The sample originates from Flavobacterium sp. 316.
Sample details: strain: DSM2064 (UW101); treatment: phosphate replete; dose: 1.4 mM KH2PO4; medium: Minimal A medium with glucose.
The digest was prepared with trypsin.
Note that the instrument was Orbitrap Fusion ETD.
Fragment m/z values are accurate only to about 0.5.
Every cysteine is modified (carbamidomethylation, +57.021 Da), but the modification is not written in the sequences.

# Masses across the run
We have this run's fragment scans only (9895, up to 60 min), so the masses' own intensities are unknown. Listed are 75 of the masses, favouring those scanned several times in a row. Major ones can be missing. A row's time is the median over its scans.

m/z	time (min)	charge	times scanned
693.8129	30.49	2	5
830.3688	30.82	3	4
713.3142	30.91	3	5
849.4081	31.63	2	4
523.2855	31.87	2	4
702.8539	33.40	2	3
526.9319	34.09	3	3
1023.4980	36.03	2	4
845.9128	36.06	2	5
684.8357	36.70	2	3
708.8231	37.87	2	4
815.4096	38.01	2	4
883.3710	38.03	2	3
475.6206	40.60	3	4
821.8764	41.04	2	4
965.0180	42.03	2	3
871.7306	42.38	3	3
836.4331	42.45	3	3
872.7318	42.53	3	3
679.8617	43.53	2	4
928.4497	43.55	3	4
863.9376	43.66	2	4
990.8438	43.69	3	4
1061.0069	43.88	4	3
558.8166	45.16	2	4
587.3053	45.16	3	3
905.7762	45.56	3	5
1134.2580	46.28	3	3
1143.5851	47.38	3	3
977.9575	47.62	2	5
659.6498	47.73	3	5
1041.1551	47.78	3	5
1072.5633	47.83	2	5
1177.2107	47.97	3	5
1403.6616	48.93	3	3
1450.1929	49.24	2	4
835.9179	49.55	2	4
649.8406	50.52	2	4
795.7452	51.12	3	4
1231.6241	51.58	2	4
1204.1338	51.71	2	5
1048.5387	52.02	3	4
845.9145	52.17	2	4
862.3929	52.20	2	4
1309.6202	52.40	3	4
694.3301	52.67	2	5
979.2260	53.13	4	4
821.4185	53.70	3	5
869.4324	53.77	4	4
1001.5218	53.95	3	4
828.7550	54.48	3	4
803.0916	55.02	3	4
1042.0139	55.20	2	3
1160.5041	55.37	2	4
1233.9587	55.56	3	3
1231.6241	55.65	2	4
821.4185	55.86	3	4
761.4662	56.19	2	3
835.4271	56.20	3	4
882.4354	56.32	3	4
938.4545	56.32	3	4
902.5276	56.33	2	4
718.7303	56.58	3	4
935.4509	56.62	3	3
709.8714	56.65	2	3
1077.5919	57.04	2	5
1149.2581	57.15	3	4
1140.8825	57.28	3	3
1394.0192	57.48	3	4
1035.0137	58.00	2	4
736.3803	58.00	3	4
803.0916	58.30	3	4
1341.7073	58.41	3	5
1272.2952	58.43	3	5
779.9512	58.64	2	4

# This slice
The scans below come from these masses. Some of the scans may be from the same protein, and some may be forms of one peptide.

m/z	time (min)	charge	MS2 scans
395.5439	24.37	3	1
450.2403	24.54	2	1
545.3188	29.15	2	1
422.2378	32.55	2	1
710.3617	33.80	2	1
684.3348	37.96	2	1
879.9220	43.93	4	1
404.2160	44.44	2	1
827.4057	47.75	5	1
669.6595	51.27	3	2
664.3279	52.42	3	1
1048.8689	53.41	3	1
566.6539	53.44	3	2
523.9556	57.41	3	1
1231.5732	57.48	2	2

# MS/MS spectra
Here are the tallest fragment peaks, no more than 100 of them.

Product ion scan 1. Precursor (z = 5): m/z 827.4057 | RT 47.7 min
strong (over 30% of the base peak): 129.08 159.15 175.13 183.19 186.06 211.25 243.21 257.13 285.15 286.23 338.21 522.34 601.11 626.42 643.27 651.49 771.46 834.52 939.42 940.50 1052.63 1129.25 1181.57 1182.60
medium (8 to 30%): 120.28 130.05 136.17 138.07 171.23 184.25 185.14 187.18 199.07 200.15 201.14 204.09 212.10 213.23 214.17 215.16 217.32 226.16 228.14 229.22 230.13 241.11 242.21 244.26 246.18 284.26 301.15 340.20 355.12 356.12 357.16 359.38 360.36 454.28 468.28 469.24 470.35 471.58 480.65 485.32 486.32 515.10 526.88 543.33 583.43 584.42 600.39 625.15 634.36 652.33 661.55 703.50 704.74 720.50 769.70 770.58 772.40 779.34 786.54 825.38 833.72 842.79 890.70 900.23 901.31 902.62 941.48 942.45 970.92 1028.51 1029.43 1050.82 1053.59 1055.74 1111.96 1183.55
Assignment: HFAETGKPLFSSHMIDLSEEPIEENIEICKEYLAR
P(correct): 0.75
Other contenders: HFAETGKPLFSSHMIDLSEEPLEENIEICKEYLAR, 0.20
From: Fructose-bisphosphate aldolase (fbaA, A0A1G5AYS1, Flavobacterium anhuiense)
Annotated peaks, taking the likeliest candidate: 939.42 y7, 285.15 b2, 940.50 y7 isotope, 257.13 a2, 651.49 y5, 243.21 b4++, 522.34 y4, 771.46 b7, 1129.25 b20++, 1181.57 y9, 338.21 b3-H2O, 175.13 y1, 1052.63 y8, 643.27 b6, 136.17 immonium Y, 356.12 b3, 720.50 b13++, 1053.59 y8 isotope, 485.32 b4, 228.14 y2-H2O, 772.40 b7 isotope, 359.38 y3, 652.33 y5 isotope, 634.36 y5-NH3, 246.18 y2

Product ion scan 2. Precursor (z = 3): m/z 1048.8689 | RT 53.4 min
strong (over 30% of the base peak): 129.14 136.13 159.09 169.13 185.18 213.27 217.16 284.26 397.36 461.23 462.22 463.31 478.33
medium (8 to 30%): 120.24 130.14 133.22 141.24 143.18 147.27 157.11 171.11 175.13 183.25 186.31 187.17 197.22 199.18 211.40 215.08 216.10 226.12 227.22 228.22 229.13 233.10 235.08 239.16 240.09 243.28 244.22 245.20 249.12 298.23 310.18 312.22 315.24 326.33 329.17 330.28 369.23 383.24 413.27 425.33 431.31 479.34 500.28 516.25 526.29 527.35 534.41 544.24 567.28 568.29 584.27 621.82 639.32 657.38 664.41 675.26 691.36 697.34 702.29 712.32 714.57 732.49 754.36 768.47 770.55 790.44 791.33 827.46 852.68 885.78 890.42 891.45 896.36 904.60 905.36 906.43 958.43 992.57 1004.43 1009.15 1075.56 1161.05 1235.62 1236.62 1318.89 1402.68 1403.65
Assignment: IMTSELLGLGLIDKADVQNENPEWPAYK
P(correct): 0.90
Other contenders: nothing close
From: Xaa-Pro aminopeptidase (SAMN02927916_1183, A0ABY0LG73, Flavobacterium anhuiense)
Annotated peaks: 478.33 y4, 461.23 y4-NH3, 217.16 a2, 159.09 immonium W, 397.36 y6++, 129.14 y1-H2O, 136.13 immonium Y, 227.22 b2-H2O, 890.42 y7, 479.34 y4 isotope, 310.18 y2, 544.24 b5-H2O, 245.20 b2, 664.41 y5, 147.27 y1, 657.38 b6-H2O, 891.45 y7 isotope, 1009.15 y17++, 1235.62 y22++, 675.26 b6, 1004.43 y8, 958.43 b9, 885.78 b17++

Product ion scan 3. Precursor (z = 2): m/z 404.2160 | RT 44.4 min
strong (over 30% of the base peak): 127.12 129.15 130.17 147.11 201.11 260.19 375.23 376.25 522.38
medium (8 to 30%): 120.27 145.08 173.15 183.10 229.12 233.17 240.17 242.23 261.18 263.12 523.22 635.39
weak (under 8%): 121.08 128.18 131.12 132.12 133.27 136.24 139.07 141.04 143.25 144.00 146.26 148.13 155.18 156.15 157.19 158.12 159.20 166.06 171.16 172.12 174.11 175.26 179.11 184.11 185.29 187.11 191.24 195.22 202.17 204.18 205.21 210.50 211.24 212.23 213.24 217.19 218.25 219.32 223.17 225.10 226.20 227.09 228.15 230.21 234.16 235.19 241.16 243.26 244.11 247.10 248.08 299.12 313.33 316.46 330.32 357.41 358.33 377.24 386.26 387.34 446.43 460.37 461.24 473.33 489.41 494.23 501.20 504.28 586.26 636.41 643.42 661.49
Assignment: GDLFDLK
P(correct): 0.35
Other contenders: GDIFDIK, 0.35
From: Urease subunit alpha (ureC, A0A2N9PC88, Flavobacterium columnare), if the peptide is right
Annotated peaks, taking the likeliest candidate: 260.19 y2, 147.11 y1, 129.15 y1-H2O, 522.38 y4, 375.23 y3, 145.08 a2, 173.15 b2, 120.27 immonium F, 242.23 y2-H2O, 635.39 y5, 523.22 y4 isotope, 636.41 y5 isotope, 504.28 y4-H2O

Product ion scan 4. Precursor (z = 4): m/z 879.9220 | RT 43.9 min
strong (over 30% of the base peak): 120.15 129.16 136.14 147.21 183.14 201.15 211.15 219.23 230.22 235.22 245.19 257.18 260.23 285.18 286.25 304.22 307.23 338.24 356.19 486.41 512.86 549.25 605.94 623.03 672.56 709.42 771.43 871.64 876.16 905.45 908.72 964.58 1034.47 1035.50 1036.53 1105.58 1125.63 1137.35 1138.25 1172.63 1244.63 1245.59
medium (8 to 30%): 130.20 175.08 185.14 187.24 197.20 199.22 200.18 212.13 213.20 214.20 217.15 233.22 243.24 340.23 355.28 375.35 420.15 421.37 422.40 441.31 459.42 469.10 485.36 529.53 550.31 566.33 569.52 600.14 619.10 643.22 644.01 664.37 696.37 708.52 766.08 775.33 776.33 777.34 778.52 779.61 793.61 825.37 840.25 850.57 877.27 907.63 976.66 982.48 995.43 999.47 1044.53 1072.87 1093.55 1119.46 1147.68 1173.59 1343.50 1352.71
Assignment: HFAETGKPLFSSHM[Oxidation]IDLSEEPIEENIEICK
P(correct): 0.75
Other contenders: HFAETGKPLFSSHM[Oxidation]IDLSEEPLEENIEICK, 0.20
From: Fructose-bisphosphate aldolase (fbaA, A0A1G5AYS1, Flavobacterium anhuiense)
Annotated peaks, taking the likeliest candidate: 285.18 b2, 129.16 y1-H2O, 307.23 y2, 623.03 y10++, 1034.47 y8, 605.94 b16+++, 1137.35 b20++, 1244.63 y10, 257.18 a2, 549.25 y4, 147.21 y1, 905.45 y7, 356.19 b3, 120.15 immonium F, 1035.50 y8 isotope, 771.43 b7, 1245.59 y10 isotope, 672.56 b18+++, 964.58 b17++, 871.64 b23+++, 420.15 y3, 1147.68 y9, 850.57 b15++, 485.36 b4, 776.33 y6, 643.22 b6, 243.24 b4++

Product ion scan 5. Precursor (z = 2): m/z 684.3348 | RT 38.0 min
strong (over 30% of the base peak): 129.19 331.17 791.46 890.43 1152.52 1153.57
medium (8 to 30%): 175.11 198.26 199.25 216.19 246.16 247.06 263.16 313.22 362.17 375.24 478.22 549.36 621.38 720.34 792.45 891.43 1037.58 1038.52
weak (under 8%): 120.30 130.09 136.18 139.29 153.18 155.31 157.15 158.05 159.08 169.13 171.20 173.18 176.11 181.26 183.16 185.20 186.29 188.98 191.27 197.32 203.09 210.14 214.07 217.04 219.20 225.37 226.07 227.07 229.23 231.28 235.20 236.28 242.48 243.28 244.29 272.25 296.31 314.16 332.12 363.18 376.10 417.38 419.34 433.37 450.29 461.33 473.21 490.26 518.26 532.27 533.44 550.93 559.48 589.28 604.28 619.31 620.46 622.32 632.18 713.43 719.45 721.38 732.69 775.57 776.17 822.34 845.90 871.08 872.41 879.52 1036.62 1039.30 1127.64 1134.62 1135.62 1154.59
Assignment: unknown

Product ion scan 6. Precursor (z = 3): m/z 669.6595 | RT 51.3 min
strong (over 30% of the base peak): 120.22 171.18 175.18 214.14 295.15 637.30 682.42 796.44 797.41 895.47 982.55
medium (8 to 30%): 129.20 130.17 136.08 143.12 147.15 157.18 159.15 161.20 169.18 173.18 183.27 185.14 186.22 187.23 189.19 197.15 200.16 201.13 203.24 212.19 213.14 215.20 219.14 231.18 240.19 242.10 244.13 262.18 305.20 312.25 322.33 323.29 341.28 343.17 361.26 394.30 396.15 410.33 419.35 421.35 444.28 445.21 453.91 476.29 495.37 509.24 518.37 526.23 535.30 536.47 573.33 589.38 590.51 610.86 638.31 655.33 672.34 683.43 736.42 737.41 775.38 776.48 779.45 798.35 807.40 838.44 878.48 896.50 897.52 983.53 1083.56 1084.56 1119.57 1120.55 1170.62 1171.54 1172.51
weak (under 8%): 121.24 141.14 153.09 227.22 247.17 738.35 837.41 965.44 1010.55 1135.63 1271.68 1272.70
Assignment: FM[Oxidation]VDQVTSTSVNFNVFR
P(correct): 0.99
Other contenders: nothing close
From: Starch-binding associating with outer membrane (SAMN02927916_3563, A0ABY0LZJ9, Flavobacterium anhuiense)
Annotated peaks: 796.44 y6, 797.41 y6 isotope, 682.42 y5, 120.22 immonium F, 295.15 b2, 175.18 y1, 895.47 y7, 982.55 y8, 637.30 b5, 535.30 y4, 983.53 y8 isotope, 1170.62 y10, 736.42 b6, 896.50 y7 isotope, 322.33 y2, 509.24 b4, 638.31 b5 isotope, 394.30 b3, 683.43 y5 isotope, 779.45 y6-NH3, 1171.54 y10 isotope, 421.35 y3, 536.47 y4 isotope, 1083.56 y9, 807.40 y14++, 453.91 b8-H2O++, 305.20 y2-NH3, 157.18 y1-H2O, 737.41 b6 isotope, 878.48 y7-NH3, 837.41 b7, 965.44 y8-NH3, 1271.68 y11

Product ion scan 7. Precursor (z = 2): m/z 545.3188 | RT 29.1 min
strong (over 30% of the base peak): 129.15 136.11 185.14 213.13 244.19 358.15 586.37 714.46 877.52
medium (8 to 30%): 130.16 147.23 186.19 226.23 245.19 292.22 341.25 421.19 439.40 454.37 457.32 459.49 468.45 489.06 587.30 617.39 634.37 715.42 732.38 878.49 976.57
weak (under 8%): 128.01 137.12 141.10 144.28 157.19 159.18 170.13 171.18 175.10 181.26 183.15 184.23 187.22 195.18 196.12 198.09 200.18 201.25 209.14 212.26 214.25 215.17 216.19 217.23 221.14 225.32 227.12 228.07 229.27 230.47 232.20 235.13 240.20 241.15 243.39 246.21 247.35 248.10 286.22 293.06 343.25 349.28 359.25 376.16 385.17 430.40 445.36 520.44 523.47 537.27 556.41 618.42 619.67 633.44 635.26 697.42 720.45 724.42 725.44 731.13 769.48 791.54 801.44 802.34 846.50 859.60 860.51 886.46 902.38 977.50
Assignment: LVYKEVNPK
P(correct): 0.99
Other contenders: nothing close
From: Oxidoreductase (SAMN02927916_2770, A0ABY0LTZ2, Flavobacterium anhuiense)
Annotated peaks: 185.14 a2, 129.15 y1-H2O, 877.52 y7, 136.11 immonium Y, 244.19 y2, 586.37 y5, 714.46 y6, 358.15 y3, 213.13 b2, 439.40 y7++, 878.49 y7 isotope, 147.23 y1, 226.23 y2-H2O, 489.06 y8++, 457.32 y4, 587.30 y5 isotope, 341.25 y3-NH3, 976.57 y8, 732.38 b6, 846.50 b7, 860.51 y7-NH3, 376.16 b3, 633.44 b5, 697.42 y6-NH3, 859.60 y7-H2O, 195.18 b2-H2O, 977.50 y8 isotope

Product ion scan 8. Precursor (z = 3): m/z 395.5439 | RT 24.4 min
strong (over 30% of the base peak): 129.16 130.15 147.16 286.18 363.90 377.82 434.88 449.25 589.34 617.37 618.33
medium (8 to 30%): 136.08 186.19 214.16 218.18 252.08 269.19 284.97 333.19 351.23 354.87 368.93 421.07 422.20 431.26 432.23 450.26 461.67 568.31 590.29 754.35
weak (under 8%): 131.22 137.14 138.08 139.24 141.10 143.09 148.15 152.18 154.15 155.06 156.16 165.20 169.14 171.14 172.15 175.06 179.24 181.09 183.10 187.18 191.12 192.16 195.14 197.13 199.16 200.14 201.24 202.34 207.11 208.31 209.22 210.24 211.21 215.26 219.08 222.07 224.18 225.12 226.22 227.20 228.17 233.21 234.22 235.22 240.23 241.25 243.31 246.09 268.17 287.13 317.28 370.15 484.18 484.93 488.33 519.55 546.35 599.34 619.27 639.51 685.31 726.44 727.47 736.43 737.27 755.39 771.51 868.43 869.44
Assignment: ERYPAHNVAK
P(correct): 0.99
Other contenders: nothing close
From: Xaa-Pro aminopeptidase (SAMN02927916_1183, A0ABY0LG73, Flavobacterium anhuiense)
Annotated peaks: 434.88 b7++, 617.37 b5, 129.16 y1-H2O, 377.82 b6++, 449.25 b3, 286.18 b2, 147.16 y1, 618.33 b5 isotope, 218.18 y2, 269.19 b2-NH3, 431.26 y4, 284.97 y5++, 136.08 immonium Y, 754.35 b6, 214.16 y6+++, 368.93 y7++ or b6-H2O++, 568.31 y5, 317.28 y3, 268.17 b2-H2O, 200.14 y2-H2O, 599.34 b5-H2O, 755.39 b6 isotope, 639.51 y6, 546.35 b4

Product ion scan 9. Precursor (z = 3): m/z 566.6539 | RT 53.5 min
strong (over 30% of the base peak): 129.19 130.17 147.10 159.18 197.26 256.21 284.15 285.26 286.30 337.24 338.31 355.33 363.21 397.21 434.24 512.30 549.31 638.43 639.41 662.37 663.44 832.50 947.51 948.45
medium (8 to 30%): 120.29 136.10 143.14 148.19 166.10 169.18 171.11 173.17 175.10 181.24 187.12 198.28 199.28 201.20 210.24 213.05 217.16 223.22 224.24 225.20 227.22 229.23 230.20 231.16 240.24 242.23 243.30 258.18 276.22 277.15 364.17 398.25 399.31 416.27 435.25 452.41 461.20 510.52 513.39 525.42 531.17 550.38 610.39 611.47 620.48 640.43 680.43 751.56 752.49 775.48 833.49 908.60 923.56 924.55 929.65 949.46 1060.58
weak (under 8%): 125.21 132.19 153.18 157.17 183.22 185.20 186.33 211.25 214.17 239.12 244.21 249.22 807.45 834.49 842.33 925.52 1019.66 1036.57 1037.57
Assignment: KLLPWIDGLLDASEK
P(correct): 0.99
Other contenders: nothing close
From: Fructose-bisphosphate aldolase (fbaA, A0A1G5AYS1, Flavobacterium anhuiense)
Annotated peaks: 662.37 y6, 549.31 y5, 638.43 b5, 434.24 y4, 355.33 b3, 947.51 y9, 639.41 b5 isotope, 363.21 y3, 663.44 y6 isotope, 159.18 immonium W, 129.19 y1-H2O, 832.50 y8, 338.31 b3-NH3, 337.24 b3-H2O, 147.10 y1, 923.56 b8, 550.38 y5 isotope, 833.49 y8 isotope, 276.22 y2, 258.18 y2-H2O, 435.25 y4 isotope, 452.41 b4, 924.55 b8 isotope, 242.23 b2, 610.39 a5, 775.48 y7, 416.27 y4-H2O, 1060.58 y10, 751.56 b6, 1036.57 b9, 1019.66 b9-NH3

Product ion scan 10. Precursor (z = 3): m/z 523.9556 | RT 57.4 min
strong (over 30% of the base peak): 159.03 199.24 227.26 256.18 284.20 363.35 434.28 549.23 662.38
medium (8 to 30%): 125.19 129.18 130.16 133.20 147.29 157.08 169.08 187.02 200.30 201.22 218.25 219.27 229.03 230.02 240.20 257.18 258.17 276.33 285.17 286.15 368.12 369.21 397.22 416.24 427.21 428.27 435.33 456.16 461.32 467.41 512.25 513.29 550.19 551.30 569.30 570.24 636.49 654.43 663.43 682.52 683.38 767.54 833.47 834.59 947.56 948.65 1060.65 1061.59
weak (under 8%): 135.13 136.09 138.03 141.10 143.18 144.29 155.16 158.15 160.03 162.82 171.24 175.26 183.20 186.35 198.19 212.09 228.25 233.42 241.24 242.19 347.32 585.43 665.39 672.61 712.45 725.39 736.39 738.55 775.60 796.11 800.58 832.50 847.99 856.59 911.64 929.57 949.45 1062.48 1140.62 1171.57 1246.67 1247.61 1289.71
Against scan 9, this peptide measures about 128.09 Da lighter. Recurring here: that scan's y3, y4, y5, y6, y7, y8, y9 and y10. Shifted by that mass: that scan's b3 to 227.26 (b2 here).
Assignment: LLPWIDGLLDASEK
P(correct): 0.99
Other contenders: nothing close
From: Fructose-bisphosphate aldolase (fbaA, A0A1G5AYS1, Flavobacterium anhuiense)
Annotated peaks: 199.24 a2, 549.23 y5, 434.28 y4, 662.38 y6, 159.03 immonium W, 227.26 b2, 363.35 y3, 147.29 y1, 550.19 y5 isotope, 663.43 y6 isotope, 947.56 y9, 130.16 y1-NH3, 276.33 y2, 435.33 y4 isotope, 1060.65 y10, 416.24 y4-H2O, 1061.59 y10 isotope, 129.18 y1-H2O, 948.65 y9 isotope, 832.50 y8, 1246.67 y11, 775.60 y7, 672.61 y12++, 1247.61 y11 isotope, 712.45 b13++, 929.57 y9-H2O, 738.55 b6

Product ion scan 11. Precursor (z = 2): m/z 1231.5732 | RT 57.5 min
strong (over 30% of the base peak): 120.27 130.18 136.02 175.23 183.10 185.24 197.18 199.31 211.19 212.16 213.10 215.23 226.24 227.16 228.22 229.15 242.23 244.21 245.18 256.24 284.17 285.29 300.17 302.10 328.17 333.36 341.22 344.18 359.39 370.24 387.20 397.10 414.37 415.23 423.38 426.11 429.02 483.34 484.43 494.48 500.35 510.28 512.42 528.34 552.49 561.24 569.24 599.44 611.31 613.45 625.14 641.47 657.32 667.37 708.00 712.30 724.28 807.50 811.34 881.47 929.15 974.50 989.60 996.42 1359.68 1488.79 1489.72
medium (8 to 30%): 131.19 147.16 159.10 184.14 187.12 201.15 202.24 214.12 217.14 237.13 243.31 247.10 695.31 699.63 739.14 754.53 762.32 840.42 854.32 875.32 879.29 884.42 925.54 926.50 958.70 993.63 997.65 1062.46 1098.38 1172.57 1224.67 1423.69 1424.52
Assignment: no reliable match

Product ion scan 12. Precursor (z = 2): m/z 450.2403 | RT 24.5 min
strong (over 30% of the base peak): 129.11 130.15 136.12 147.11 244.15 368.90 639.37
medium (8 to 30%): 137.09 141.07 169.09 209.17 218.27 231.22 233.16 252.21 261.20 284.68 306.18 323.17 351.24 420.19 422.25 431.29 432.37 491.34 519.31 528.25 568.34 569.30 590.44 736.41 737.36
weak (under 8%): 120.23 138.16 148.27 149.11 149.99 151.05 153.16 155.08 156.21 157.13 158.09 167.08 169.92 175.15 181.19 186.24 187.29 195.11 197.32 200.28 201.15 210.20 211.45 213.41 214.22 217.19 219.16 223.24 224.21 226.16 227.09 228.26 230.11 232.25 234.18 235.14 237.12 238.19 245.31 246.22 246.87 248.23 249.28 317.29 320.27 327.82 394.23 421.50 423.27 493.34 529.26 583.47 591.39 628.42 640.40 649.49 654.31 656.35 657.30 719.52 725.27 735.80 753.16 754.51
Compared with scan 8, this peptide measures about 285.14 Da lighter. Shared peaks include scan 8's y1, y2, y3, y4, y5, y5++ and y6. Moved by the same mass: scan 8's b4 to 261.20 (b2 here).
Assignment: YPAHNVAK
P(correct): 0.99
Other contenders: nothing close
From: Xaa-Pro aminopeptidase (SAMN02927916_1183, A0ABY0LG73, Flavobacterium anhuiense)
Annotated peaks: 368.90 y7++, 147.11 y1, 129.11 y1-H2O, 639.37 y6, 568.34 y5, 736.41 y7, 431.29 y4, 233.16 a2, 218.27 y2, 569.30 y5 isotope, 261.20 b2, 284.68 y5++, 640.40 y6 isotope, 320.27 y6++, 317.29 y3, 201.15 y2-NH3, 654.31 a6

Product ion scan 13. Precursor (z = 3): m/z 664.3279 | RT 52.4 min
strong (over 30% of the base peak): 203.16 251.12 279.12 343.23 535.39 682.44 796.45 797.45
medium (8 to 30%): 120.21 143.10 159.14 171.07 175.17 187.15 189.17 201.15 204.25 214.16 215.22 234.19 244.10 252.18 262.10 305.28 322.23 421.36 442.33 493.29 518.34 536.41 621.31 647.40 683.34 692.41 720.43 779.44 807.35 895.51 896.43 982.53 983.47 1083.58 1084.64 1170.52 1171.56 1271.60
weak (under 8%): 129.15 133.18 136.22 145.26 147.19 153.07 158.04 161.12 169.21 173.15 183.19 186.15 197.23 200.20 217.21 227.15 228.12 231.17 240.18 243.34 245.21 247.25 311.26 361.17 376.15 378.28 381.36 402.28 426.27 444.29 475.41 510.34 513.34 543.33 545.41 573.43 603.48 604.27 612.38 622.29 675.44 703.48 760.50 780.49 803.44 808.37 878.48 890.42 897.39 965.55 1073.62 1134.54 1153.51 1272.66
Relative to scan 6, the neutral mass is about 15.99 Da lighter. The peaks in common include that scan's y5, y6, y7, y8, y9, y10, y11 and y14++. Moved by the same mass: that scan's b2 to 279.12, b3 to 378.28, b4 to 493.29, b5 to 621.31, b6 to 720.43.
Assignment: FMVDQVTSTSVNFNVFR
P(correct): 0.99
Other contenders: nothing close
From: Starch-binding associating with outer membrane (SAMN02927916_3563, A0ABY0LZJ9, Flavobacterium anhuiense)
Annotated peaks: 796.45 y6, 251.12 a2, 797.45 y6 isotope, 682.44 y5, 279.12 b2, 535.39 y4, 982.53 y8, 175.17 y1, 895.51 y7, 120.21 immonium F, 621.31 b5, 322.23 y2, 683.34 y5 isotope, 421.36 y3, 807.35 y14++, 983.47 y8 isotope, 779.44 y6-NH3, 896.43 y7 isotope, 720.43 b6, 305.28 y2-NH3, 1170.52 y10, 536.41 y4 isotope, 1083.58 y9, 692.41 a6, 493.29 b4, 1084.64 y9 isotope, 1271.60 y11, 518.34 y4-NH3, 378.28 b3, 780.49 y6-NH3 isotope, 622.29 b5 isotope, 1272.66 y11 isotope, 890.42 b8-H2O, 803.44 b7-H2O, 965.55 y8-NH3, 604.27 b5-NH3, 878.48 y7-NH3

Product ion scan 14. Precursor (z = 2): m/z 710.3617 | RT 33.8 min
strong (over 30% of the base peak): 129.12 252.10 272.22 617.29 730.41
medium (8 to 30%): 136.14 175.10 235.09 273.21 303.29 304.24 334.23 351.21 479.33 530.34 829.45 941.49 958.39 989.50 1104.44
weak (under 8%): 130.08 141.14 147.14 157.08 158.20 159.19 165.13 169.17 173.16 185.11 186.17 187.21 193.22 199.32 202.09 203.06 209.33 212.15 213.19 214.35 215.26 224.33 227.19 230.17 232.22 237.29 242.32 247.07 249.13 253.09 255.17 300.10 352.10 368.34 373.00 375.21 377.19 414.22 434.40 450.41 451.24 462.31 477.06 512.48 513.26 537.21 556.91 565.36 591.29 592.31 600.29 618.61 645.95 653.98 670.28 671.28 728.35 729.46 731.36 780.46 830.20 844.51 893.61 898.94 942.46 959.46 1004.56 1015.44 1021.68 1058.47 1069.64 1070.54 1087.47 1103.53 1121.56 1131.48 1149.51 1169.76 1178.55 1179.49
Assignment: NHVQPIGMGVDPR
P(correct): 0.90
Other contenders: nothing close
From: Pyruvate dehydrogenase E1 component subunit alpha (pdhA, A0A444W3N6, Flavobacterium anhuiense)
Annotated peaks: 272.22 y2, 252.10 b2, 175.10 y1, 351.21 b3, 235.09 b2-NH3, 479.33 b4, 334.23 b3-NH3, 941.49 y9, 942.46 y9 isotope, 255.17 y2-NH3, 352.10 b3 isotope, 1069.64 y10, 1070.54 y10 isotope, 729.46 b7-NH3, 157.08 y1-H2O, 1015.44 b10-H2O, 728.35 b7-H2O, 1131.48 b11-NH3

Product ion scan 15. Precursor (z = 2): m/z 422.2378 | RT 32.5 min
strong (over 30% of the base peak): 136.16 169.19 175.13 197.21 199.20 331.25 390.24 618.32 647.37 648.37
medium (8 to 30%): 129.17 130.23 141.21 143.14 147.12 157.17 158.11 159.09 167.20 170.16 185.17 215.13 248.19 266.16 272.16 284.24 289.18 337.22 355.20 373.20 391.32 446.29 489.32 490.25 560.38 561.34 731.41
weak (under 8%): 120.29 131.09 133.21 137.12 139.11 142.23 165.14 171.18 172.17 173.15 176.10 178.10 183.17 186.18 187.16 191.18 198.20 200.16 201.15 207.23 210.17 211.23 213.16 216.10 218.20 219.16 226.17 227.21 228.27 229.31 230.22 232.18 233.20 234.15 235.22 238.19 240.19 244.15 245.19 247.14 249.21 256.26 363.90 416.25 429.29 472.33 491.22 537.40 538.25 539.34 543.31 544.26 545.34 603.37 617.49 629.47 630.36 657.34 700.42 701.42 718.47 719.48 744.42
Assignment: SVPAISNR
P(correct): 0.85
Other contenders: nothing close
From: Peptidase M16 inactive domain protein (BB050_01075, A0AAC9GH84, Flavobacterium anhuiense)
Annotated peaks: 169.19 b2-H2O, 175.13 y1, 489.32 y4, 560.38 y5, 284.24 b3, 157.17 y1-H2O, 266.16 b3-H2O, 337.22 b4-H2O, 289.18 y2, 490.25 y4 isotope, 355.20 b4, 256.26 a3, 537.40 b6-H2O, 187.16 b2, 657.34 y6

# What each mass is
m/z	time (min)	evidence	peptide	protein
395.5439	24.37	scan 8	ERYPAHNVAK	Xaa-Pro aminopeptidase (A0ABY0LG73)
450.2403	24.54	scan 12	YPAHNVAK	Xaa-Pro aminopeptidase (A0ABY0LG73)
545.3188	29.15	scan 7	LVYKEVNPK	Oxidoreductase (A0ABY0LTZ2)
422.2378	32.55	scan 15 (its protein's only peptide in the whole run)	SVPAISNR	Peptidase M16 inactive domain protein (A0AAC9GH84) (rests on one peptide)
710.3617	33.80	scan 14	NHVQPIGMGVDPR	pdhA
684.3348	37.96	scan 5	not assigned	-
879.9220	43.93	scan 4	HFAETGKPLFSSHM[Oxidation]IDLSEEPIEENIEICK (I or L uncertain)	fbaA
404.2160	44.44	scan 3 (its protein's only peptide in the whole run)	GDLFDLK (only a guess)	ureC, if the peptide is right (rests on one peptide)
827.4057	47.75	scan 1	HFAETGKPLFSSHMIDLSEEPIEENIEICKEYLAR (I or L uncertain)	fbaA
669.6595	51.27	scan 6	FM[Oxidation]VDQVTSTSVNFNVFR	Starch-binding associating with outer membrane (A0ABY0LZJ9)
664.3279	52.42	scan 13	FMVDQVTSTSVNFNVFR	Starch-binding associating with outer membrane (A0ABY0LZJ9)
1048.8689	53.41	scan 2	IMTSELLGLGLIDKADVQNENPEWPAYK	Xaa-Pro aminopeptidase (A0ABY0LG73)
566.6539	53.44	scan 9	KLLPWIDGLLDASEK	fbaA
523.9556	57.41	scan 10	LLPWIDGLLDASEK	fbaA
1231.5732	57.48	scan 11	not assigned	-

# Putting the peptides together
- Scans 1, 4, 9 and 10: 4 peptides of Fructose-bisphosphate aldolase (fbaA, A0A1G5AYS1, Flavobacterium anhuiense). These scans cover residues 111-160 of its 355 residues.
- Scans 2, 8 and 12: 3 peptides of Xaa-Pro aminopeptidase (SAMN02927916_1183, A0ABY0LG73, Flavobacterium anhuiense). These scans cover residues 158-167 and 323-350 of its 430 residues.